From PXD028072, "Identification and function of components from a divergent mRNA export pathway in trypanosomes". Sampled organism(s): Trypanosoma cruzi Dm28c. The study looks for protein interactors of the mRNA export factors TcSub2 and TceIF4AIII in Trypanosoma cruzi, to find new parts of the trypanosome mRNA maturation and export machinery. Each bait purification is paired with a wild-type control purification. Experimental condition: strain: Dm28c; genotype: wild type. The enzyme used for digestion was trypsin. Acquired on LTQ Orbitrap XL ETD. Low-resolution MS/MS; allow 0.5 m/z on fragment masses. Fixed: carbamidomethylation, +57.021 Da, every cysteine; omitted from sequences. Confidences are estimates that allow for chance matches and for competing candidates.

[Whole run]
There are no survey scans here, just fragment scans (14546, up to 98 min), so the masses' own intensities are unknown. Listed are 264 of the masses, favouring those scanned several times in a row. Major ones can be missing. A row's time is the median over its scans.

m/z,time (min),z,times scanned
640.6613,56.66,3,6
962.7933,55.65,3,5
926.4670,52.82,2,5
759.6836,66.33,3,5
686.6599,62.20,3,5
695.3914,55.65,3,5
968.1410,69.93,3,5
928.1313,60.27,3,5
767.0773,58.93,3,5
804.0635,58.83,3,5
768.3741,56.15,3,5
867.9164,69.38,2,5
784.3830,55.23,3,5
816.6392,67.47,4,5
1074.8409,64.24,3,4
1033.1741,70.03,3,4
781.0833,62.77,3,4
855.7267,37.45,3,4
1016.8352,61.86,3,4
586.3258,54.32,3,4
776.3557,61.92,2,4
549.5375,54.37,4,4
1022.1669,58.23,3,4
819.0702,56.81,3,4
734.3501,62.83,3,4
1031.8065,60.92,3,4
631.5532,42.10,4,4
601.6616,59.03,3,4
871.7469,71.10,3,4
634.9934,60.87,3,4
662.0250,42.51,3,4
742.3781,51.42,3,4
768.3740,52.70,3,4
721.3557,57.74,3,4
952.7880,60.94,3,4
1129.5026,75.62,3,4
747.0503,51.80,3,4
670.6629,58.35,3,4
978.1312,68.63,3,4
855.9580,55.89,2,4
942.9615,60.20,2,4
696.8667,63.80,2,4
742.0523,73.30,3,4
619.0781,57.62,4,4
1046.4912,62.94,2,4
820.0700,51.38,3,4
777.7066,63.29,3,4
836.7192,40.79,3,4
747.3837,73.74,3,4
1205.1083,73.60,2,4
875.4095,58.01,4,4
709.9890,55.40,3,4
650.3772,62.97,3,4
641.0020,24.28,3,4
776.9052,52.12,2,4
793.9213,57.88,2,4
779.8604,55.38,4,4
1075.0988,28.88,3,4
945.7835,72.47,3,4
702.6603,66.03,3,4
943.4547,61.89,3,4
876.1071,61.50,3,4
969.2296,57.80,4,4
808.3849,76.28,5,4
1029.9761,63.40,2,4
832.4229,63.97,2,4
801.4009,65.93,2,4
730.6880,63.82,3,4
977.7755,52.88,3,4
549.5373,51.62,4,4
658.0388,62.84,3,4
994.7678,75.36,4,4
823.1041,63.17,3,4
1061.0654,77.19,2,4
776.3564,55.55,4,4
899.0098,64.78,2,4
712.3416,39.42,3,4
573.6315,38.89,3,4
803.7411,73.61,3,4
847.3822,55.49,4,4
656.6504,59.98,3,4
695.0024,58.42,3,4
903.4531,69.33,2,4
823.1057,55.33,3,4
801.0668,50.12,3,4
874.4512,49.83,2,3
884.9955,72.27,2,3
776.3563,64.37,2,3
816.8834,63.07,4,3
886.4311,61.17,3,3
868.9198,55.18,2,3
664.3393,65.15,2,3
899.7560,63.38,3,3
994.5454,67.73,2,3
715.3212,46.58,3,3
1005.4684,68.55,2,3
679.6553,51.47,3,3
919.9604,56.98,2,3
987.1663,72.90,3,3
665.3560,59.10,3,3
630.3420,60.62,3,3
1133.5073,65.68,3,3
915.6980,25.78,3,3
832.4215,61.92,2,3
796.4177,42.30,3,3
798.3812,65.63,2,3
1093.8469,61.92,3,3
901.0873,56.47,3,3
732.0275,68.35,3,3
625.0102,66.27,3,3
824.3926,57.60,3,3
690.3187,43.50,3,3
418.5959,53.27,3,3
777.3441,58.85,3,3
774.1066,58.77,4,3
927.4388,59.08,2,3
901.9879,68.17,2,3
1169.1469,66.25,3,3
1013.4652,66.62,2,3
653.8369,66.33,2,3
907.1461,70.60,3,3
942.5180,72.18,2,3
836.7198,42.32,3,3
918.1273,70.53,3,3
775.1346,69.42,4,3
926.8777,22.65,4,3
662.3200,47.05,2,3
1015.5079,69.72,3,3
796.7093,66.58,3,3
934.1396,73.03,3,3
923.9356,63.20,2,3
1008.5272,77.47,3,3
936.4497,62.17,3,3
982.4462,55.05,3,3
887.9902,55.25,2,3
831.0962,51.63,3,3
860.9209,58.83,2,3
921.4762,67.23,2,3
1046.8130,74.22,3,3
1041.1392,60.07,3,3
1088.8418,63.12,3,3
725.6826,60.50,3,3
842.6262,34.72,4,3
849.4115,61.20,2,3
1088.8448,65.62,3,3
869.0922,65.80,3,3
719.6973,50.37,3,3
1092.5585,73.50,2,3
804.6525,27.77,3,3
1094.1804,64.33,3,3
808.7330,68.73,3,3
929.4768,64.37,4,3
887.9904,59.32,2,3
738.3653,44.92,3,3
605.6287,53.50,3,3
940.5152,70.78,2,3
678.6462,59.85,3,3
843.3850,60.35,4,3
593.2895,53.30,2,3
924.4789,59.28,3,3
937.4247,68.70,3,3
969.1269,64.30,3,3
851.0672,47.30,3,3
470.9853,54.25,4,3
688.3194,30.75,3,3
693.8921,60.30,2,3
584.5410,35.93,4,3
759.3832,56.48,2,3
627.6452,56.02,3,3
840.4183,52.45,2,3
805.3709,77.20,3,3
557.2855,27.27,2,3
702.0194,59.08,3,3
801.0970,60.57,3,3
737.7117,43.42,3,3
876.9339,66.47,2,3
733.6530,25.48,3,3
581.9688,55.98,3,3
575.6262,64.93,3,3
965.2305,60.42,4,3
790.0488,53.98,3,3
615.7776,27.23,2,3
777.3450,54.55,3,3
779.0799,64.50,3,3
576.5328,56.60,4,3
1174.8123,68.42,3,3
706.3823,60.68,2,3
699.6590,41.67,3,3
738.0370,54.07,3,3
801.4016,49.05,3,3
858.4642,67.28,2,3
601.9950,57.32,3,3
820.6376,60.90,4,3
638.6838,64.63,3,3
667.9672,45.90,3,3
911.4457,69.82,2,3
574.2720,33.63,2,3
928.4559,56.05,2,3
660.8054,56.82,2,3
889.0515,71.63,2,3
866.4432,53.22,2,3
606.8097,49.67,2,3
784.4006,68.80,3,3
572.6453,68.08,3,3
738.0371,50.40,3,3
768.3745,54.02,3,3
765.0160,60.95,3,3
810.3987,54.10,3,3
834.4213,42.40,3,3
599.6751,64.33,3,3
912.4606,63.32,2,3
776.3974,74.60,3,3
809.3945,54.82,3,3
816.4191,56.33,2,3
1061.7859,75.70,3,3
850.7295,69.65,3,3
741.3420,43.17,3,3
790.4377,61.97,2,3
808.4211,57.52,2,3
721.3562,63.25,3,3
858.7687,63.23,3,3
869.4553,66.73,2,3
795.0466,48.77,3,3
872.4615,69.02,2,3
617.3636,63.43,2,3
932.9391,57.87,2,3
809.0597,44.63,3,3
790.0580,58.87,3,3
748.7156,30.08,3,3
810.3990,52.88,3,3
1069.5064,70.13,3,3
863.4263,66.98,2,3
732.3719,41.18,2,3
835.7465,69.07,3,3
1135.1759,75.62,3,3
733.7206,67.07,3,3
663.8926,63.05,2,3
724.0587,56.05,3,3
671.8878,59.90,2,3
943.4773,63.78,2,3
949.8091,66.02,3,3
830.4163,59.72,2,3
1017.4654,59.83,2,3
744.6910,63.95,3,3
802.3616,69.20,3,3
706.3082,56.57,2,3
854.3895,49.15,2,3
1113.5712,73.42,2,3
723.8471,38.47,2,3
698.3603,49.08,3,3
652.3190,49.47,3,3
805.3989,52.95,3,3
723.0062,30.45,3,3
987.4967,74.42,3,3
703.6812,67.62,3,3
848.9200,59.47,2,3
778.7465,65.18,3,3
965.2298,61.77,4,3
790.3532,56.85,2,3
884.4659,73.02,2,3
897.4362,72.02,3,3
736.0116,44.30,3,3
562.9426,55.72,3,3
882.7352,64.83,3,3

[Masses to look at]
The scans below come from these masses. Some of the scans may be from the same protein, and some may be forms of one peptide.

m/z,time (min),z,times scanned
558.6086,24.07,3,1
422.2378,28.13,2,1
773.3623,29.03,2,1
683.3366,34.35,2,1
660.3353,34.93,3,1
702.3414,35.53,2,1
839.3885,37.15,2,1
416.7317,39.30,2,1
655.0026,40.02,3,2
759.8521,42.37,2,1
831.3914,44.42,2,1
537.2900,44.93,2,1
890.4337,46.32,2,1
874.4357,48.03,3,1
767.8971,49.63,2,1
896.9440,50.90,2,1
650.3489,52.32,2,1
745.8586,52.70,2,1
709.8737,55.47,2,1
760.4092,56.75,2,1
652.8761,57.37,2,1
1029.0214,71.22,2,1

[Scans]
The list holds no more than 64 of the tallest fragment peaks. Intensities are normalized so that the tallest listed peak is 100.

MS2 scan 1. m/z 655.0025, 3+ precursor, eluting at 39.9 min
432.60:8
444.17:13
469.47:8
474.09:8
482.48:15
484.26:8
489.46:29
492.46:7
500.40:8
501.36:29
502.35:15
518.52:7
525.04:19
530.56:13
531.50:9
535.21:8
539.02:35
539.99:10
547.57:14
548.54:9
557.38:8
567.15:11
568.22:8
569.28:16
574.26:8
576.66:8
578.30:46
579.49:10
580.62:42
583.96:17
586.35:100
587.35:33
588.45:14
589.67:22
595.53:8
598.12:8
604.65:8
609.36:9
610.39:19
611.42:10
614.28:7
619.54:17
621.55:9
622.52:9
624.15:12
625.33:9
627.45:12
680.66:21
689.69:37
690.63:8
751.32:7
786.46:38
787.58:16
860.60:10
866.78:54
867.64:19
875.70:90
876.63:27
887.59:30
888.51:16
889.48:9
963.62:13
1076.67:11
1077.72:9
Peak labels: y4 (489.46); y5 (586.35); y7 (786.46); y8 (887.59); y10^2+ (557.38); y16^2+ (875.70); b7 (751.32); b9 (963.62); b9^2+ (482.48); b10 (1076.67); b10^2+ (539.02); b11^2+ (589.67); b13^2+ (689.69); b16^2+ (860.60); y11-18^2+ (598.12); b11-18^2+ (580.62); y5 M+1 (587.35); y7 M+1 (787.58); y8 M+1 (888.51); b10 M+1 (1077.72)
Leading candidate: VNPESHSVLLTEAPMNPK
Match confidence: firm, 99%
From: Actin (P53477)

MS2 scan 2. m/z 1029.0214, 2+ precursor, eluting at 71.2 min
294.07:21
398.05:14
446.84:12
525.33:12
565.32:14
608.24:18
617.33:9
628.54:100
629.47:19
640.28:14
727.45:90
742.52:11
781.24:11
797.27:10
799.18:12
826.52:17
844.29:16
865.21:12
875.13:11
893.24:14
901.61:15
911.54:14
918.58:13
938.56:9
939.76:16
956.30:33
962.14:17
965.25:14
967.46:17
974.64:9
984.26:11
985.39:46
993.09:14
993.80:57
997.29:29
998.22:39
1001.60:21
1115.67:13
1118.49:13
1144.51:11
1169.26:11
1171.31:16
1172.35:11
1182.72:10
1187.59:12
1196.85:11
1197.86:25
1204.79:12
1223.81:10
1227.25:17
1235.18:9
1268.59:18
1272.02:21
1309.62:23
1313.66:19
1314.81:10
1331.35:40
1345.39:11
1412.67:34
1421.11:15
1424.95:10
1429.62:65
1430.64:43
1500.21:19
Peak labels: y6 (628.54); y7 (727.45); y8 (826.52); y9 (939.76); y12 (1196.85); y13 (1309.62); b10 (1118.49); b13 (1429.62); b5-17 (617.33); b7-17 (844.29); b12-17 (1313.66); b13-17 (1412.67); y6 M+1 (629.47); b12-17 M+1 (1314.81); b13 M+1 (1430.64)
Leading candidate: DGM[+15.9949]WQNIDAALVVPGDLVK
Match confidence: good, 90%
From: Plasma membrane ATPase (TCDM_05654, V5BDL7)

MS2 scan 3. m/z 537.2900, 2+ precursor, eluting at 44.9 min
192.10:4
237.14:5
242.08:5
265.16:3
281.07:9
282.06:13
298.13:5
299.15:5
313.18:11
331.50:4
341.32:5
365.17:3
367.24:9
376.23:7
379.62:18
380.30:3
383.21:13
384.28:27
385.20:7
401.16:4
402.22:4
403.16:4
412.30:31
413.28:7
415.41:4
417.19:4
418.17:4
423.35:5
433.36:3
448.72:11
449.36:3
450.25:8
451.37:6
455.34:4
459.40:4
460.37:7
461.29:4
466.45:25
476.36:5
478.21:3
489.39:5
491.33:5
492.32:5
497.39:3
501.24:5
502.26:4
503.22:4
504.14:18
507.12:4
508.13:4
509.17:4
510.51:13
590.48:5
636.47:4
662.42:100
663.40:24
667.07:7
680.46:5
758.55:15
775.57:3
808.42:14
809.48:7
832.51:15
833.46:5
Peak labels: y6 (662.42); y7 (775.57); y8 (832.51); y9^2+ (466.45); b3 (242.08); b4 (299.15); b5 (412.30); y7-17 (758.55); b4-18 (281.07); b6-18 (491.33); a5 (384.28); b5 M+1 (413.28); y6 M+1 (663.40); y8 M+1 (833.46)
Leading candidate: AAVGLPFGGER
Match confidence: firm, 99%
From: Uncharacterized protein (TCDM_08767, V5D7G9)

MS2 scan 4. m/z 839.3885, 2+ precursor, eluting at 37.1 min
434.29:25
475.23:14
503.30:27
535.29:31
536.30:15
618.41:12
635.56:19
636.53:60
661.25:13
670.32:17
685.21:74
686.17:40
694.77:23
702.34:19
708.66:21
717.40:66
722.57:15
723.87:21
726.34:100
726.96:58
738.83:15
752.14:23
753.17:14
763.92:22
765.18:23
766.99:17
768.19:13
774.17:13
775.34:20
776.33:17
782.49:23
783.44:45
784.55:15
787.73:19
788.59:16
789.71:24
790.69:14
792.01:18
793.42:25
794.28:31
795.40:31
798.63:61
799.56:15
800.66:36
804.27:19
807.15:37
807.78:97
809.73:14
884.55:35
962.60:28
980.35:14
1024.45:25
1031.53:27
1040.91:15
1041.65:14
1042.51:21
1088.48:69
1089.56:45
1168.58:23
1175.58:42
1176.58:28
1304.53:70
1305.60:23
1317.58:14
Peak labels: y4 (434.29); y5 (535.29); y6 (636.53); y7 (783.44); y8 (884.55); y9 (1031.53); y10 (1088.48); y11 (1175.58); y12 (1304.53); y13^2+ (726.34); b4 (503.30); b7 (794.28); b9 (1042.51); y6-18 (618.41); b9-18 (1024.45); a4 (475.23); y7 M+1 (784.55); y10 M+1 (1089.56); y11 M+1 (1176.58); y12 M+1 (1305.60)
Leading candidate: LLM[+15.9949]ESGM[+15.9949]TFTTSAEK
Match confidence: firm, 99%
From: Actin (P53477)

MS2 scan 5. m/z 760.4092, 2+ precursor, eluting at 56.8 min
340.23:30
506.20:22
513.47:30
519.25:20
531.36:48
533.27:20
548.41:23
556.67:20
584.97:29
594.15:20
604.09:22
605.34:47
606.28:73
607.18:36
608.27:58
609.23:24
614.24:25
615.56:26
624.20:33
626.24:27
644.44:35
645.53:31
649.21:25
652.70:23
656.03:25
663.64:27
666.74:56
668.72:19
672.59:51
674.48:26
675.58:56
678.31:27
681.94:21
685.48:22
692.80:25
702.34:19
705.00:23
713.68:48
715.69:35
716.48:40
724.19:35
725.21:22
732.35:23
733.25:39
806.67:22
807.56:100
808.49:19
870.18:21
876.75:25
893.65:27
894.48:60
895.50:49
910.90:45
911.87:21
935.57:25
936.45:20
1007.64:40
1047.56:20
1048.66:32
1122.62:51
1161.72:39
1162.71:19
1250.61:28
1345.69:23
Peak labels: y4 (531.36); y5 (644.44); y6 (807.56); y7 (894.48); y8 (1007.64); y9 (1122.62); y11 (1250.61); y12^2+ (675.58); b6 (513.47); b13 (1345.69); a8 (685.48); y6 M+1 (808.49)
Leading candidate: GIVGADLSYIQEVR
Match confidence: firm, 99%
From: Putative ribosomal protein L24 (C3747_73g316c, A0A2V2XMT5)

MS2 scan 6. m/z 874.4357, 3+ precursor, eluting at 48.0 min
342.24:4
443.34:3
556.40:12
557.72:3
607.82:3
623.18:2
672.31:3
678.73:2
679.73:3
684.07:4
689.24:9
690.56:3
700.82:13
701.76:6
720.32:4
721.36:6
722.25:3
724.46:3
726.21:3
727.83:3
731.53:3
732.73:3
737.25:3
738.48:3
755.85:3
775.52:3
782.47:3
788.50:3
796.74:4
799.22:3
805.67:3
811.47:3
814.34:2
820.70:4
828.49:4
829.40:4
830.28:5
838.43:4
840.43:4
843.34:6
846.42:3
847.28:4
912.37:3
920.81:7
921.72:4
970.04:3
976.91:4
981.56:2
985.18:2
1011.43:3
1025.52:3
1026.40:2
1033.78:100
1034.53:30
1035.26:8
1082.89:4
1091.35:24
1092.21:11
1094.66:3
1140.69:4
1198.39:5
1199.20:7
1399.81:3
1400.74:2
Peak labels: y5 (689.24); y7 (847.28); y13^2+ (700.82); y18^2+ (985.18); y19^2+ (1033.78); y20^2+ (1091.35); y21^2+ (1140.69); b3 (342.24); b5 (556.40); b7 (782.47); y5-17 (672.31)
Leading candidate: LLDVDPETPLEPSPAEAASQREEK
Match confidence: good, 90%
From: Uncharacterized protein (TCDM_08767, V5D7G9)

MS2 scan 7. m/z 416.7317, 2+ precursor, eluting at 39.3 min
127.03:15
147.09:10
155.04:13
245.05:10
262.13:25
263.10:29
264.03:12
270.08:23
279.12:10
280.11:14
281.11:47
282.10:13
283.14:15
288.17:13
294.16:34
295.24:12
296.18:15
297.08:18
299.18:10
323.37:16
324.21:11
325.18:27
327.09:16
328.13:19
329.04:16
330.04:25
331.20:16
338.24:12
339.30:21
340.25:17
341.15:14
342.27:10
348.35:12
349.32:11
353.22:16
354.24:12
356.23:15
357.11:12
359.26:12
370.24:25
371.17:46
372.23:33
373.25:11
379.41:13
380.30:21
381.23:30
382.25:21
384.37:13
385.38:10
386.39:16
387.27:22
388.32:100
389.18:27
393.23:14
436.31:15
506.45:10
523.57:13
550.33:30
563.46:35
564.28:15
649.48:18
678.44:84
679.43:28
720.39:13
Peak labels: y1 (147.09); y2 (294.16); y3 (393.23); y4 (506.45); y5 (563.46); y6 (678.44); y7^2+ (388.32); b2 (155.04); b3 (270.08); b4 (327.09); a2 (127.03); y5 M+1 (564.28); y6 M+1 (679.43)
Leading candidate: GPDGLVFK
Match confidence: firm, 99%
From: Plasma membrane ATPase (TCDM_05654, V5BDL7)

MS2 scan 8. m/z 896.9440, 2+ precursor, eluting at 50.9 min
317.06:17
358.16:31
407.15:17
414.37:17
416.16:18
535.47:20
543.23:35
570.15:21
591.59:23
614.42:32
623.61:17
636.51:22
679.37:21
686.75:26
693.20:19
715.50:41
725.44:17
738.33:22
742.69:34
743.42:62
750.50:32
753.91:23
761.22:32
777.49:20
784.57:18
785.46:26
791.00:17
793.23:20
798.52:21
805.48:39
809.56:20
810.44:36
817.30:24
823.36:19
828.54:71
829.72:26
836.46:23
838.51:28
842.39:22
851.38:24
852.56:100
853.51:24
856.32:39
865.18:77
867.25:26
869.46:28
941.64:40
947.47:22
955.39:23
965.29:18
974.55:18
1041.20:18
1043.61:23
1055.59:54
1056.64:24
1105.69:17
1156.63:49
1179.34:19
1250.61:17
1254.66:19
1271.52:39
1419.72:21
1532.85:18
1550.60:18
Peak labels: y4 (414.37); y5 (543.23); y6 (614.42); y7 (715.50); y8 (828.54); y9 (941.64); y10 (1055.59); y11 (1156.63); y12 (1271.52); y12^2+ (636.51); y14 (1532.85); b6 (738.33); b7 (852.56); b8 (965.29); b11 (1250.61); y12-17 (1254.66); b3-17 (358.16); b8-18 (947.47); b13-17 (1419.72); y8 M+1 (829.72); b7 M+1 (853.51); y10 M+1 (1056.64)
Leading candidate: M[+15.9949]LNM[+15.9949]DTNILTAEGLPK
Match confidence: firm, 99%
From: Plasma membrane ATPase (TCDM_05654, V5BDL7)

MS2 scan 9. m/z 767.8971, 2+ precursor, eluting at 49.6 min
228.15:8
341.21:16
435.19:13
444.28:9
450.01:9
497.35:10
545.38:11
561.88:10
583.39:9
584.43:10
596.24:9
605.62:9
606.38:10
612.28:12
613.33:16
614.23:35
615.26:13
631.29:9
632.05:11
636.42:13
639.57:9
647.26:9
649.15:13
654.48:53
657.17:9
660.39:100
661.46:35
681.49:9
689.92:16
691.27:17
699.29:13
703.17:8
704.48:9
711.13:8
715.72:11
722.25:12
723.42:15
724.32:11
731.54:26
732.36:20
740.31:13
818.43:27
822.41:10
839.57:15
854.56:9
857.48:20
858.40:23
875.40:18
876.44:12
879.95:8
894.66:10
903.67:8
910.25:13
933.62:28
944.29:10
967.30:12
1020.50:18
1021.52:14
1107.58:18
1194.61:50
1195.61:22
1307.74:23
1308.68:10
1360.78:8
Peak labels: y3 (435.19); y5 (660.39); y6 (731.54); y7 (818.43); y8 (933.62); y9 (1020.50); y10 (1107.58); y11 (1194.61); y12 (1307.74); y12^2+ (654.48); y13^2+ (711.13); b2 (228.15); b3 (341.21); b9 (875.40); b13 (1360.78); b5-18 (497.35); b7-18 (699.29); b9-18 (857.48); b9-17 (858.40); y4-18 or y10-18^2+ (545.38); y5 M+1 (661.46); b9 M+1 (876.44); y9 M+1 (1021.52); y11 M+1 (1195.61); y12 M+1 (1308.68)
Leading candidate: NIISSSDSAPQFLR
Match confidence: firm, 99%
From: Putative amino acid transporter (C4B63_313g15, A0A2V2UGZ3)

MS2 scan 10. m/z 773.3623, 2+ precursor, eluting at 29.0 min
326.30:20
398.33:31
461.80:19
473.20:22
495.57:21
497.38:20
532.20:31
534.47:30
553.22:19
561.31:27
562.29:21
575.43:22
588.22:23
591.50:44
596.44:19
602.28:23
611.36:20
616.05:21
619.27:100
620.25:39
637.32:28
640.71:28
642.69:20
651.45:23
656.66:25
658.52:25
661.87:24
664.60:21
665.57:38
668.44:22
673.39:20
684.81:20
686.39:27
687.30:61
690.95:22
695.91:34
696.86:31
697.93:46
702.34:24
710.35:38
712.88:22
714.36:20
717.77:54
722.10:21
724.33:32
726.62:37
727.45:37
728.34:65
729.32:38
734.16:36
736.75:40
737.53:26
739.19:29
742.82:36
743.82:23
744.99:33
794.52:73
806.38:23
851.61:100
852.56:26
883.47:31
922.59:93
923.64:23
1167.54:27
Peak labels: y3 (398.33); y4 (497.38); y7 (794.52); y8 (851.61); y9 (922.59); y9^2+ (461.80); y12^2+ (665.57); a5 (596.44); y8 M+1 (852.56); y9 M+1 (923.64)
Leading candidate: SEYDEAGPSIVHNK
Match confidence: firm, 99%
From: Actin (P53477)

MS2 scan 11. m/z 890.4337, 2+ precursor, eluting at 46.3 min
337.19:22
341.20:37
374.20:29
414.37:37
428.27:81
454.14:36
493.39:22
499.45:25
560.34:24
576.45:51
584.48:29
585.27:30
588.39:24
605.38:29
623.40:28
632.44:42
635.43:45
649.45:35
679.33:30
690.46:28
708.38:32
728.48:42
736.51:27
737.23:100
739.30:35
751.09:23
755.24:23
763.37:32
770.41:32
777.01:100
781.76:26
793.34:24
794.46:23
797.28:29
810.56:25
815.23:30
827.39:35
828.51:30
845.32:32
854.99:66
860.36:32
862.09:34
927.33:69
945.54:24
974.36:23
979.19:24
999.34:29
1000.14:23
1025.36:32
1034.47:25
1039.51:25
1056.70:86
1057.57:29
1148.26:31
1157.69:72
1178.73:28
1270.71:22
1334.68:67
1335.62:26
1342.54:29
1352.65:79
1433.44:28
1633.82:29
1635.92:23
Peak labels: y4 (428.27); y5 (499.45); y7 (728.48); y8 (827.39); y10 (999.34); y11 (1056.70); y12 (1157.69); y17^2+ (862.09); b6 (623.40); b14 (1352.65); b17 (1633.82); y8-17 (810.56); y11-17 (1039.51); y13-18 (1270.71); b6-18 (605.38); b8-18 (763.37); b11-18 (1034.47); b14-18 (1334.68); y11 M+1 (1057.57)
Leading candidate: GYTVAMTGDGVNDAPALK
Match confidence: firm, 99%
From: Plasma membrane ATPase (TCDM_05654, V5BDL7)

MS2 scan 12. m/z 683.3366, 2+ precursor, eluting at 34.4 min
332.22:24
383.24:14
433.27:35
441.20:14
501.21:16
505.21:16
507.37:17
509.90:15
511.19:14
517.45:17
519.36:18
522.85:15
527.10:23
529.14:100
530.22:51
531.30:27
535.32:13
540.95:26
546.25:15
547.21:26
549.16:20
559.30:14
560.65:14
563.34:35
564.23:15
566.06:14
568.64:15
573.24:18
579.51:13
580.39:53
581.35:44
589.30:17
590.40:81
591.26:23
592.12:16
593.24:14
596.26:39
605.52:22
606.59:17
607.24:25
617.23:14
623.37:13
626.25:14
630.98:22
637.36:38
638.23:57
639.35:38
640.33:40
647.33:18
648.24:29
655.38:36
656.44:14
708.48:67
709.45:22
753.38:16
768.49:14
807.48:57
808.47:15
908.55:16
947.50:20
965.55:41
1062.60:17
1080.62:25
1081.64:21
Peak labels: y3 (332.22); y4 (433.27); y5 (580.39); y6 (708.48); y7 (807.48); y8 (908.55); y9 (965.55); y10 (1080.62); y10^2+ (540.95); y11^2+ (590.40); b6 (559.30); y5-17 (563.34); y9-18 (947.50); y10-18 (1062.60); b4-18 (383.24); b7-18 (640.33); b8-18 (768.49); y5-17 M+1 (564.23); y6 M+1 (709.45); y7 M+1 (808.47); y10 M+1 (1081.64)
Leading candidate: GEVDGTVQFTGQK
Match confidence: firm, 99%
From: Plasma membrane ATPase (TCDM_05654, V5BDL7)

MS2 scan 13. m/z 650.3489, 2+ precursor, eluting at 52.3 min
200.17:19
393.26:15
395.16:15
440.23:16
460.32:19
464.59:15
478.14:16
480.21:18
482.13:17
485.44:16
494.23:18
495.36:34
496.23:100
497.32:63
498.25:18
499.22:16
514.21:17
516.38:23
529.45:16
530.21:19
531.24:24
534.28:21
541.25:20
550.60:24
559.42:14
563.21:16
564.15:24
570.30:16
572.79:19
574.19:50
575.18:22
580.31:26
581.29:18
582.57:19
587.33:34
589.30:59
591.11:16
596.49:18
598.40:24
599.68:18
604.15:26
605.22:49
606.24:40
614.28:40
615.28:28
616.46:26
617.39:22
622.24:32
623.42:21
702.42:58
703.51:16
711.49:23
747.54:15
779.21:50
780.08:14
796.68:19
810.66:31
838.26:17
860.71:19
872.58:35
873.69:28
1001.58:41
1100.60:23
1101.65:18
Peak labels: y4 (460.32); y5 (589.30); y6 (702.42); y8 (872.58); y9 (1001.58); y10 (1100.60); b2 (200.17); b6 (598.40); b7 (711.49); b6-18 (580.31); y6 M+1 (703.51); y10 M+1 (1101.65)
Leading candidate: AQVEGIIEDLGR
Match confidence: firm, 99%
From: Plasma membrane ATPase (TCDM_05654, V5BDL7)

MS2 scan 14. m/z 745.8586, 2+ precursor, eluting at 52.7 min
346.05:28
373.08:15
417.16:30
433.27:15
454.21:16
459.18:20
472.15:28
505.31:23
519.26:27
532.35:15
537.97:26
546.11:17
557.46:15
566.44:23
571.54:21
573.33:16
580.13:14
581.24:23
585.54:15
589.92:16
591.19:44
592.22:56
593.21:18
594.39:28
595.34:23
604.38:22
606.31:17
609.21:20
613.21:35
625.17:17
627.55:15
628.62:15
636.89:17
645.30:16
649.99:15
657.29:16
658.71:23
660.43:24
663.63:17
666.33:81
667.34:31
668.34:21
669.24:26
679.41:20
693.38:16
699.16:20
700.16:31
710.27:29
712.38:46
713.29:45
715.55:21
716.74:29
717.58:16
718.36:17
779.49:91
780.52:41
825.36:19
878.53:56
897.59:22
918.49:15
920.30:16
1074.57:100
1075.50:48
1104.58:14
Peak labels: y5 (519.26); y6 (666.33); y7 (779.49); y8 (878.53); y10 (1074.57); y10^2+ (537.97); y11^2+ (573.33); b3 (346.05); b4 (417.16); b6 (613.21); b7 (712.38); b8 (825.36); y6 M+1 (667.34); y7 M+1 (780.52); y10 M+1 (1075.50)
Leading candidate: DDDAPVVLFNSGNK
Match confidence: good, 90%
From: Putative amino acid transporter (C4B63_313g15, A0A2V2UGZ3)

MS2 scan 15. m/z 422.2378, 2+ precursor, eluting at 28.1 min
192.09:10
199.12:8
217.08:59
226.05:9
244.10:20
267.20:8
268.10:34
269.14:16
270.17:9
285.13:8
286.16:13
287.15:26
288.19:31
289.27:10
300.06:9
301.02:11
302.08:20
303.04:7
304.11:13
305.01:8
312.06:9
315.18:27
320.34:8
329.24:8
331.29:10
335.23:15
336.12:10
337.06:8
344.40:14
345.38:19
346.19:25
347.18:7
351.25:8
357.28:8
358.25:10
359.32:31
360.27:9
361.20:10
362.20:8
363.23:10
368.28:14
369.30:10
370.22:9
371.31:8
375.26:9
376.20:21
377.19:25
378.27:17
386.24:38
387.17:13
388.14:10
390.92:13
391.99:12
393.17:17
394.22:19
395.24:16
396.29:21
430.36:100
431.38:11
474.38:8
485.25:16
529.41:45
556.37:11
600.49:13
Peak labels: y2 (288.19); y3 (359.32); y4 (430.36); y5 (529.41); y6 (600.49); b3 (244.10); b4 (315.18); b6 (485.25); b7 (556.37); b3-18 (226.05); y3 M+1 (360.27); y4 M+1 (431.38)
Leading candidate: AGDAVAALR
Match confidence: firm, 99%
From: Plasma membrane ATPase (TCDM_05654, V5BDL7)

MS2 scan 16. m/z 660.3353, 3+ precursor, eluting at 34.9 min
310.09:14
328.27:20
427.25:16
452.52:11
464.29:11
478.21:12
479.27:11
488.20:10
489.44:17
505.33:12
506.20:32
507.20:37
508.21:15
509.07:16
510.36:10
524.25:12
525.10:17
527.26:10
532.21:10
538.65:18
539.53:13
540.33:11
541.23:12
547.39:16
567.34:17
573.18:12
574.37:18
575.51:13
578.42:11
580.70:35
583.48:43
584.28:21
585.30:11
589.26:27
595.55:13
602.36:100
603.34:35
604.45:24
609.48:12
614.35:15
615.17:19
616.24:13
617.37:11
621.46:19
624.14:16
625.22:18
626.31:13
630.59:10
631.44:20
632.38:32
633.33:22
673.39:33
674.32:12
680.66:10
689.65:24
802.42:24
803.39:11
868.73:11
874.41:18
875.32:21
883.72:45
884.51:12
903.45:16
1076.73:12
Against scan 1, this peptide measures about 16.00 Da heavier. Recurring here: scan 1's b10 and b13^2+. Shifted by that mass, divided by the ion's charge: scan 1's b16^2+ to 868.73, y4 to 505.33, y5 to 602.36, y7 to 802.42, y8 to 903.45.
Peak labels: y4 (505.33); y5 (602.36); y6 (673.39); y7 (802.42); y8 (903.45); y9^2+ (509.07); y11^2+ (615.17); y16^2+ (883.72); b5 (527.26); b10 (1076.73); b13^2+ (689.65); b16^2+ (868.73); y5 M+1 (603.34); y6 M+1 (674.32); y7 M+1 (803.39)
Leading candidate: VNPESHSVLLTEAPM[+15.9949]NPK
Match confidence: firm, 98%
From: Actin (P53477)

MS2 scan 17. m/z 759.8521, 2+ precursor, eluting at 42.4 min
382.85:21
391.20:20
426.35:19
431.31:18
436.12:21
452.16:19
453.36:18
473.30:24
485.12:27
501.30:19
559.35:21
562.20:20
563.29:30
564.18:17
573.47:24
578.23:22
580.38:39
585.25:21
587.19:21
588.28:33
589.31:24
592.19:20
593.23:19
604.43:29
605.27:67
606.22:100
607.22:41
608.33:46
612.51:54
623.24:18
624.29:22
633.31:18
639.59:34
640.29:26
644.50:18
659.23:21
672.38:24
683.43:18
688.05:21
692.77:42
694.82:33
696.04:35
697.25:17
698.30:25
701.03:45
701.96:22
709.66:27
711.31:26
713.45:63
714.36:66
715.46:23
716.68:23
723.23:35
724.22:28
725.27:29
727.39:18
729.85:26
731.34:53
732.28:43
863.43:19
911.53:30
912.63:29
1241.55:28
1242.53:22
Peak labels: y5 (580.38); y6 (711.31); y8 (911.53); y11 (1241.55); b3 (391.20); y11 M+1 (1242.53)
Leading candidate: IYNTDAEMFANTK isolated at M+1
Match confidence: tentative, 40%
From: Uncharacterized protein (TCDM_00985, V5BVF7), if the peptide is right

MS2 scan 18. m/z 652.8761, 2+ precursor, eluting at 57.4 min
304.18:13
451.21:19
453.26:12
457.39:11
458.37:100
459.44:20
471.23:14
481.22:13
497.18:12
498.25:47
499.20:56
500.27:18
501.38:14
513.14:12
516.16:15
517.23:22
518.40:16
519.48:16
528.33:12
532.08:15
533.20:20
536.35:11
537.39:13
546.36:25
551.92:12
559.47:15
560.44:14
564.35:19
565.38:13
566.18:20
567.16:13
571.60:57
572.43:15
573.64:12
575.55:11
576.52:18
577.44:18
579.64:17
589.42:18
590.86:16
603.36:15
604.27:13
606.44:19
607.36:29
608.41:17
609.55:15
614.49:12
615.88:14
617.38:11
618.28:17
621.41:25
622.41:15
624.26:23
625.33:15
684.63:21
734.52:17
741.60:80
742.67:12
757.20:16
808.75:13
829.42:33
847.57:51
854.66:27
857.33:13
Peak labels: y4 (458.37); y5 (571.60); y6 (684.63); y7 (741.60); y8 (854.66); b4 (451.21); b5 (564.35); b6 (621.41); b7 (734.52); b8 (847.57); b3-18 (304.18); b5-18 (546.36); b6-18 (603.36); a5 (536.35); y4 M+1 (459.44); y5 M+1 (572.43); y7 M+1 (742.67)
Leading candidate: GTYEIGLIPLTK
Match confidence: firm, 99%
From: Uncharacterized protein (TCDM_00985, V5BVF7)

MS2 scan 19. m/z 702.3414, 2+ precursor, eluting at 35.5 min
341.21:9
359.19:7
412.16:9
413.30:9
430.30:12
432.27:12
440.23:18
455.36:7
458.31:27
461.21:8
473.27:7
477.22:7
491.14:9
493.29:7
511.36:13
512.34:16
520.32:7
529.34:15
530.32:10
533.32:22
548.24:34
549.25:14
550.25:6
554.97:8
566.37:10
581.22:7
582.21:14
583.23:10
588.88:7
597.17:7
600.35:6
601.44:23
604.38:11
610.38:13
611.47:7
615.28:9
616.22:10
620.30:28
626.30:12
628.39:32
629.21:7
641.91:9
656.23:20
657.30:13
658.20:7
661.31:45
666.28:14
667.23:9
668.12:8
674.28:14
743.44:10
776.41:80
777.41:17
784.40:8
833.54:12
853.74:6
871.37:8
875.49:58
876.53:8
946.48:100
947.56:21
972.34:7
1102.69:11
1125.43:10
Peak labels: y4 (432.27); y5 (533.32); y6 (604.38); y7 (661.31); y8 (776.41); y9 (875.49); y10 (946.48); y12 (1102.69); y13^2+ (601.44); b4 (359.19); b5 (458.31); b6 (529.34); b7 (628.39); b8 (743.44); b10 (871.37); b4-18 (341.21); b5-18 (440.23); b6-18 (511.36); b7-18 (610.38); a5 (430.30); a7 (600.35); b7-18 M+1 (611.47); b7 M+1 (629.21); y8 M+1 (777.41); y9 M+1 (876.53); y10 M+1 (947.56)
Leading candidate: SDVGVAVDGATDAAR
Match confidence: firm, 99%
From: Plasma membrane ATPase (TCDM_05654, V5BDL7)

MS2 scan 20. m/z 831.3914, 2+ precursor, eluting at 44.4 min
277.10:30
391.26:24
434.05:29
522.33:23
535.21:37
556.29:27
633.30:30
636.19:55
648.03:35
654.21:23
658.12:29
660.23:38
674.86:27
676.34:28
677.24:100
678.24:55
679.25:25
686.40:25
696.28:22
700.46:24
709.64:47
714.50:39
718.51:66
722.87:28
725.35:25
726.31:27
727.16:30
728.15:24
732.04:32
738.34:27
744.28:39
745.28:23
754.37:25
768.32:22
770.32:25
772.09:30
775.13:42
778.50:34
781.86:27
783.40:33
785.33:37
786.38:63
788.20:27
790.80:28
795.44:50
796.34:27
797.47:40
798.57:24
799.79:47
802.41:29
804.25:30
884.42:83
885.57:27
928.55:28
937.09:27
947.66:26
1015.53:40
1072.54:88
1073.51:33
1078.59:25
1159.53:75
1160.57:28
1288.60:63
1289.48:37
Relative to scan 4, the neutral mass is about 15.99 Da lighter. The peaks in common include that scan's y5, y6, y7 and y8. Moved by the same mass: that scan's b7 to 778.50, y9 to 1015.53, y10 to 1072.54, y11 to 1159.53, y12 to 1288.60.
Peak labels: y5 (535.21); y6 (636.19); y7 (783.40); y8 (884.42); y9 (1015.53); y10 (1072.54); y11 (1159.53); y12 (1288.60); y13^2+ (718.51); y14^2+ (775.13); b7 (778.50); y8 M+1 (885.57); y10 M+1 (1073.51); y11 M+1 (1160.57); y12 M+1 (1289.48)
Leading candidate: LLM[+15.9949]ESGMTFTTSAEK
Match confidence: firm, 99%
From: Actin (P53477)

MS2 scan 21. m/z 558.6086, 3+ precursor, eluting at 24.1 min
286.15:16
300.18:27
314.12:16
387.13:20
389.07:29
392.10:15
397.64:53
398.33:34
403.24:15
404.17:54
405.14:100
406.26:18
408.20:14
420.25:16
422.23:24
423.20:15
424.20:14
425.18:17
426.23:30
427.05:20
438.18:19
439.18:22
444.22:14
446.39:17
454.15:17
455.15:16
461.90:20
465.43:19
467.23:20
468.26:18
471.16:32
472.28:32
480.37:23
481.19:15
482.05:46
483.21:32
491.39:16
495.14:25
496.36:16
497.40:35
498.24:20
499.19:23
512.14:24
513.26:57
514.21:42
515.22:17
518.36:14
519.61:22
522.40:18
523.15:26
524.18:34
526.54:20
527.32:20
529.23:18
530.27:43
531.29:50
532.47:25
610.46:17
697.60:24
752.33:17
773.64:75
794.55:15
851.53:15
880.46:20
Relative to scan 10, this peptide measures about 128.09 Da heavier. The peaks in common include scan 10's y3, y4, y7, y8 and y9^2+.
Peak labels: y3 (398.33); y4 (497.40); y5 (610.46); y6 (697.60); y7 (794.55); y7^2+ (397.64); y8 (851.53); y8^2+ (426.23); y9^2+ (461.90); y10^2+ (526.54); y14^2+ (773.64); b6 (752.33); b8 (880.46); b13^3+ (472.28)
Leading candidate: KSEYDEAGPSIVHNK
Match confidence: firm, 99%
From: Actin (P53477)

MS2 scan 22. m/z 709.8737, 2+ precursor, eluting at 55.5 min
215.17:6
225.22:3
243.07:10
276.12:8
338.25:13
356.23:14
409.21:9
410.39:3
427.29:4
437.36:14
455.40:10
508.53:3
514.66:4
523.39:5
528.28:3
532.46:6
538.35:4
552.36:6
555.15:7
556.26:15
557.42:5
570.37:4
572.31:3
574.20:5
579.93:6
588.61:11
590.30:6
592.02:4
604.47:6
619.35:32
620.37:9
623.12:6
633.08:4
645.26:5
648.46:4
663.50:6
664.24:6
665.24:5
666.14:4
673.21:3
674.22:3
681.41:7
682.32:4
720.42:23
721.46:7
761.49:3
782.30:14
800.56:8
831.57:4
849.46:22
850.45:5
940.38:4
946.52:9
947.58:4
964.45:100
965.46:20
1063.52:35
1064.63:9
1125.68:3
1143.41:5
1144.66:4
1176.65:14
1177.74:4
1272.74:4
Peak labels: y2 (276.12); y5 (619.35); y6 (720.42); y7 (849.46); y8 (964.45); y9 (1063.52); y9^2+ (532.46); y10 (1176.65); b2 (243.07); b3 (356.23); b4 (455.40); b5 (570.37); b7 (800.56); y8-18 (946.52); b2-18 (225.22); b3-18 (338.25); b4-18 (437.36); b5-18 (552.36); b6-18 (681.41); b7-18 (782.30); b10-18 (1125.68); a2 (215.17); a4 (427.29); y5 M+1 (620.37); b6-18 M+1 (682.32); y6 M+1 (721.46); y7 M+1 (850.45); y8-18 M+1 (947.58); y8 M+1 (965.46); y9 M+1 (1064.63); y10 M+1 (1177.74)
Leading candidate: ELLVDETPFVEK
Match confidence: firm, 99%
From: DJ-1/PfpI domain-containing protein (TCDM_01533, V5DQT9)

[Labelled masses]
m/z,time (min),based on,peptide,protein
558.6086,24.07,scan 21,KSEYDEAGPSIVHNK,Actin (P53477)
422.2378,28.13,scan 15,AGDAVAALR,Plasma membrane ATPase (V5BDL7)
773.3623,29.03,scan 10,SEYDEAGPSIVHNK,Actin (P53477)
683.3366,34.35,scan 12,GEVDGTVQFTGQK,Plasma membrane ATPase (V5BDL7)
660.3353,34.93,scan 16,VNPESHSVLLTEAPM[+15.9949]NPK,Actin (P53477)
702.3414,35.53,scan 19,SDVGVAVDGATDAAR,Plasma membrane ATPase (V5BDL7)
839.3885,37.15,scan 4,LLM[+15.9949]ESGM[+15.9949]TFTTSAEK,Actin (P53477)
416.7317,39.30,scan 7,GPDGLVFK,Plasma membrane ATPase (V5BDL7)
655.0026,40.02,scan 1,VNPESHSVLLTEAPMNPK,Actin (P53477)
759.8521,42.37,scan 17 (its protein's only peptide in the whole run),IYNTDAEMFANTK isolated at M+1 (only a guess),"Uncharacterized protein (V5BVF7), if the peptide is right (rests on one peptide)"
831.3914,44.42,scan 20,LLM[+15.9949]ESGMTFTTSAEK,Actin (P53477)
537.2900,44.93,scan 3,AAVGLPFGGER,Uncharacterized protein (V5D7G9)
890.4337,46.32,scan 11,GYTVAMTGDGVNDAPALK,Plasma membrane ATPase (V5BDL7)
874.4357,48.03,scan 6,LLDVDPETPLEPSPAEAASQREEK,Uncharacterized protein (V5D7G9)
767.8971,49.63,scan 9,NIISSSDSAPQFLR,Putative amino acid transporter (A0A2V2UGZ3)
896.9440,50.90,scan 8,M[+15.9949]LNM[+15.9949]DTNILTAEGLPK,Plasma membrane ATPase (V5BDL7)
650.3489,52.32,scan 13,AQVEGIIEDLGR,Plasma membrane ATPase (V5BDL7)
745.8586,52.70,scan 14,DDDAPVVLFNSGNK,Putative amino acid transporter (A0A2V2UGZ3)
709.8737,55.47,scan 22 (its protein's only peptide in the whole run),ELLVDETPFVEK,DJ-1/PfpI domain-containing protein (V5DQT9) (rests on one peptide)
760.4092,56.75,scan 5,GIVGADLSYIQEVR,Putative ribosomal protein L24 (A0A2V2XMT5)
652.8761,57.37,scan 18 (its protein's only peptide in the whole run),GTYEIGLIPLTK,Uncharacterized protein (V5BVF7) (rests on one peptide)
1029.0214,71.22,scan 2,DGM[+15.9949]WQNIDAALVVPGDLVK,Plasma membrane ATPase (V5BDL7)

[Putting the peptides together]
- Scans 1, 4, 10, 16, 20 and 21: 4 peptides of Actin (P53477). These scans cover residues 97-114, 193-207 and 360-374 of its 376 residues.
- Scans 2, 7, 8, 11, 12, 13, 15 and 19: 8 peptides of Plasma membrane ATPase (TCDM_05654, V5BDL7). These scans cover residues 103-111, 123-141, 190-202, 398-405, 426-437, 501-516, 563-580 and 582-596 of its 898 residues.
- Scans 3 and 6: 2 peptides of Uncharacterized protein (TCDM_08767, V5D7G9). These scans cover residues 25-48 and 311-321 of its 350 residues.
- Scans 9 and 14: 2 peptides of Putative amino acid transporter (C4B63_313g15, A0A2V2UGZ3). These scans cover residues 179-192 and 260-273 of its 517 residues.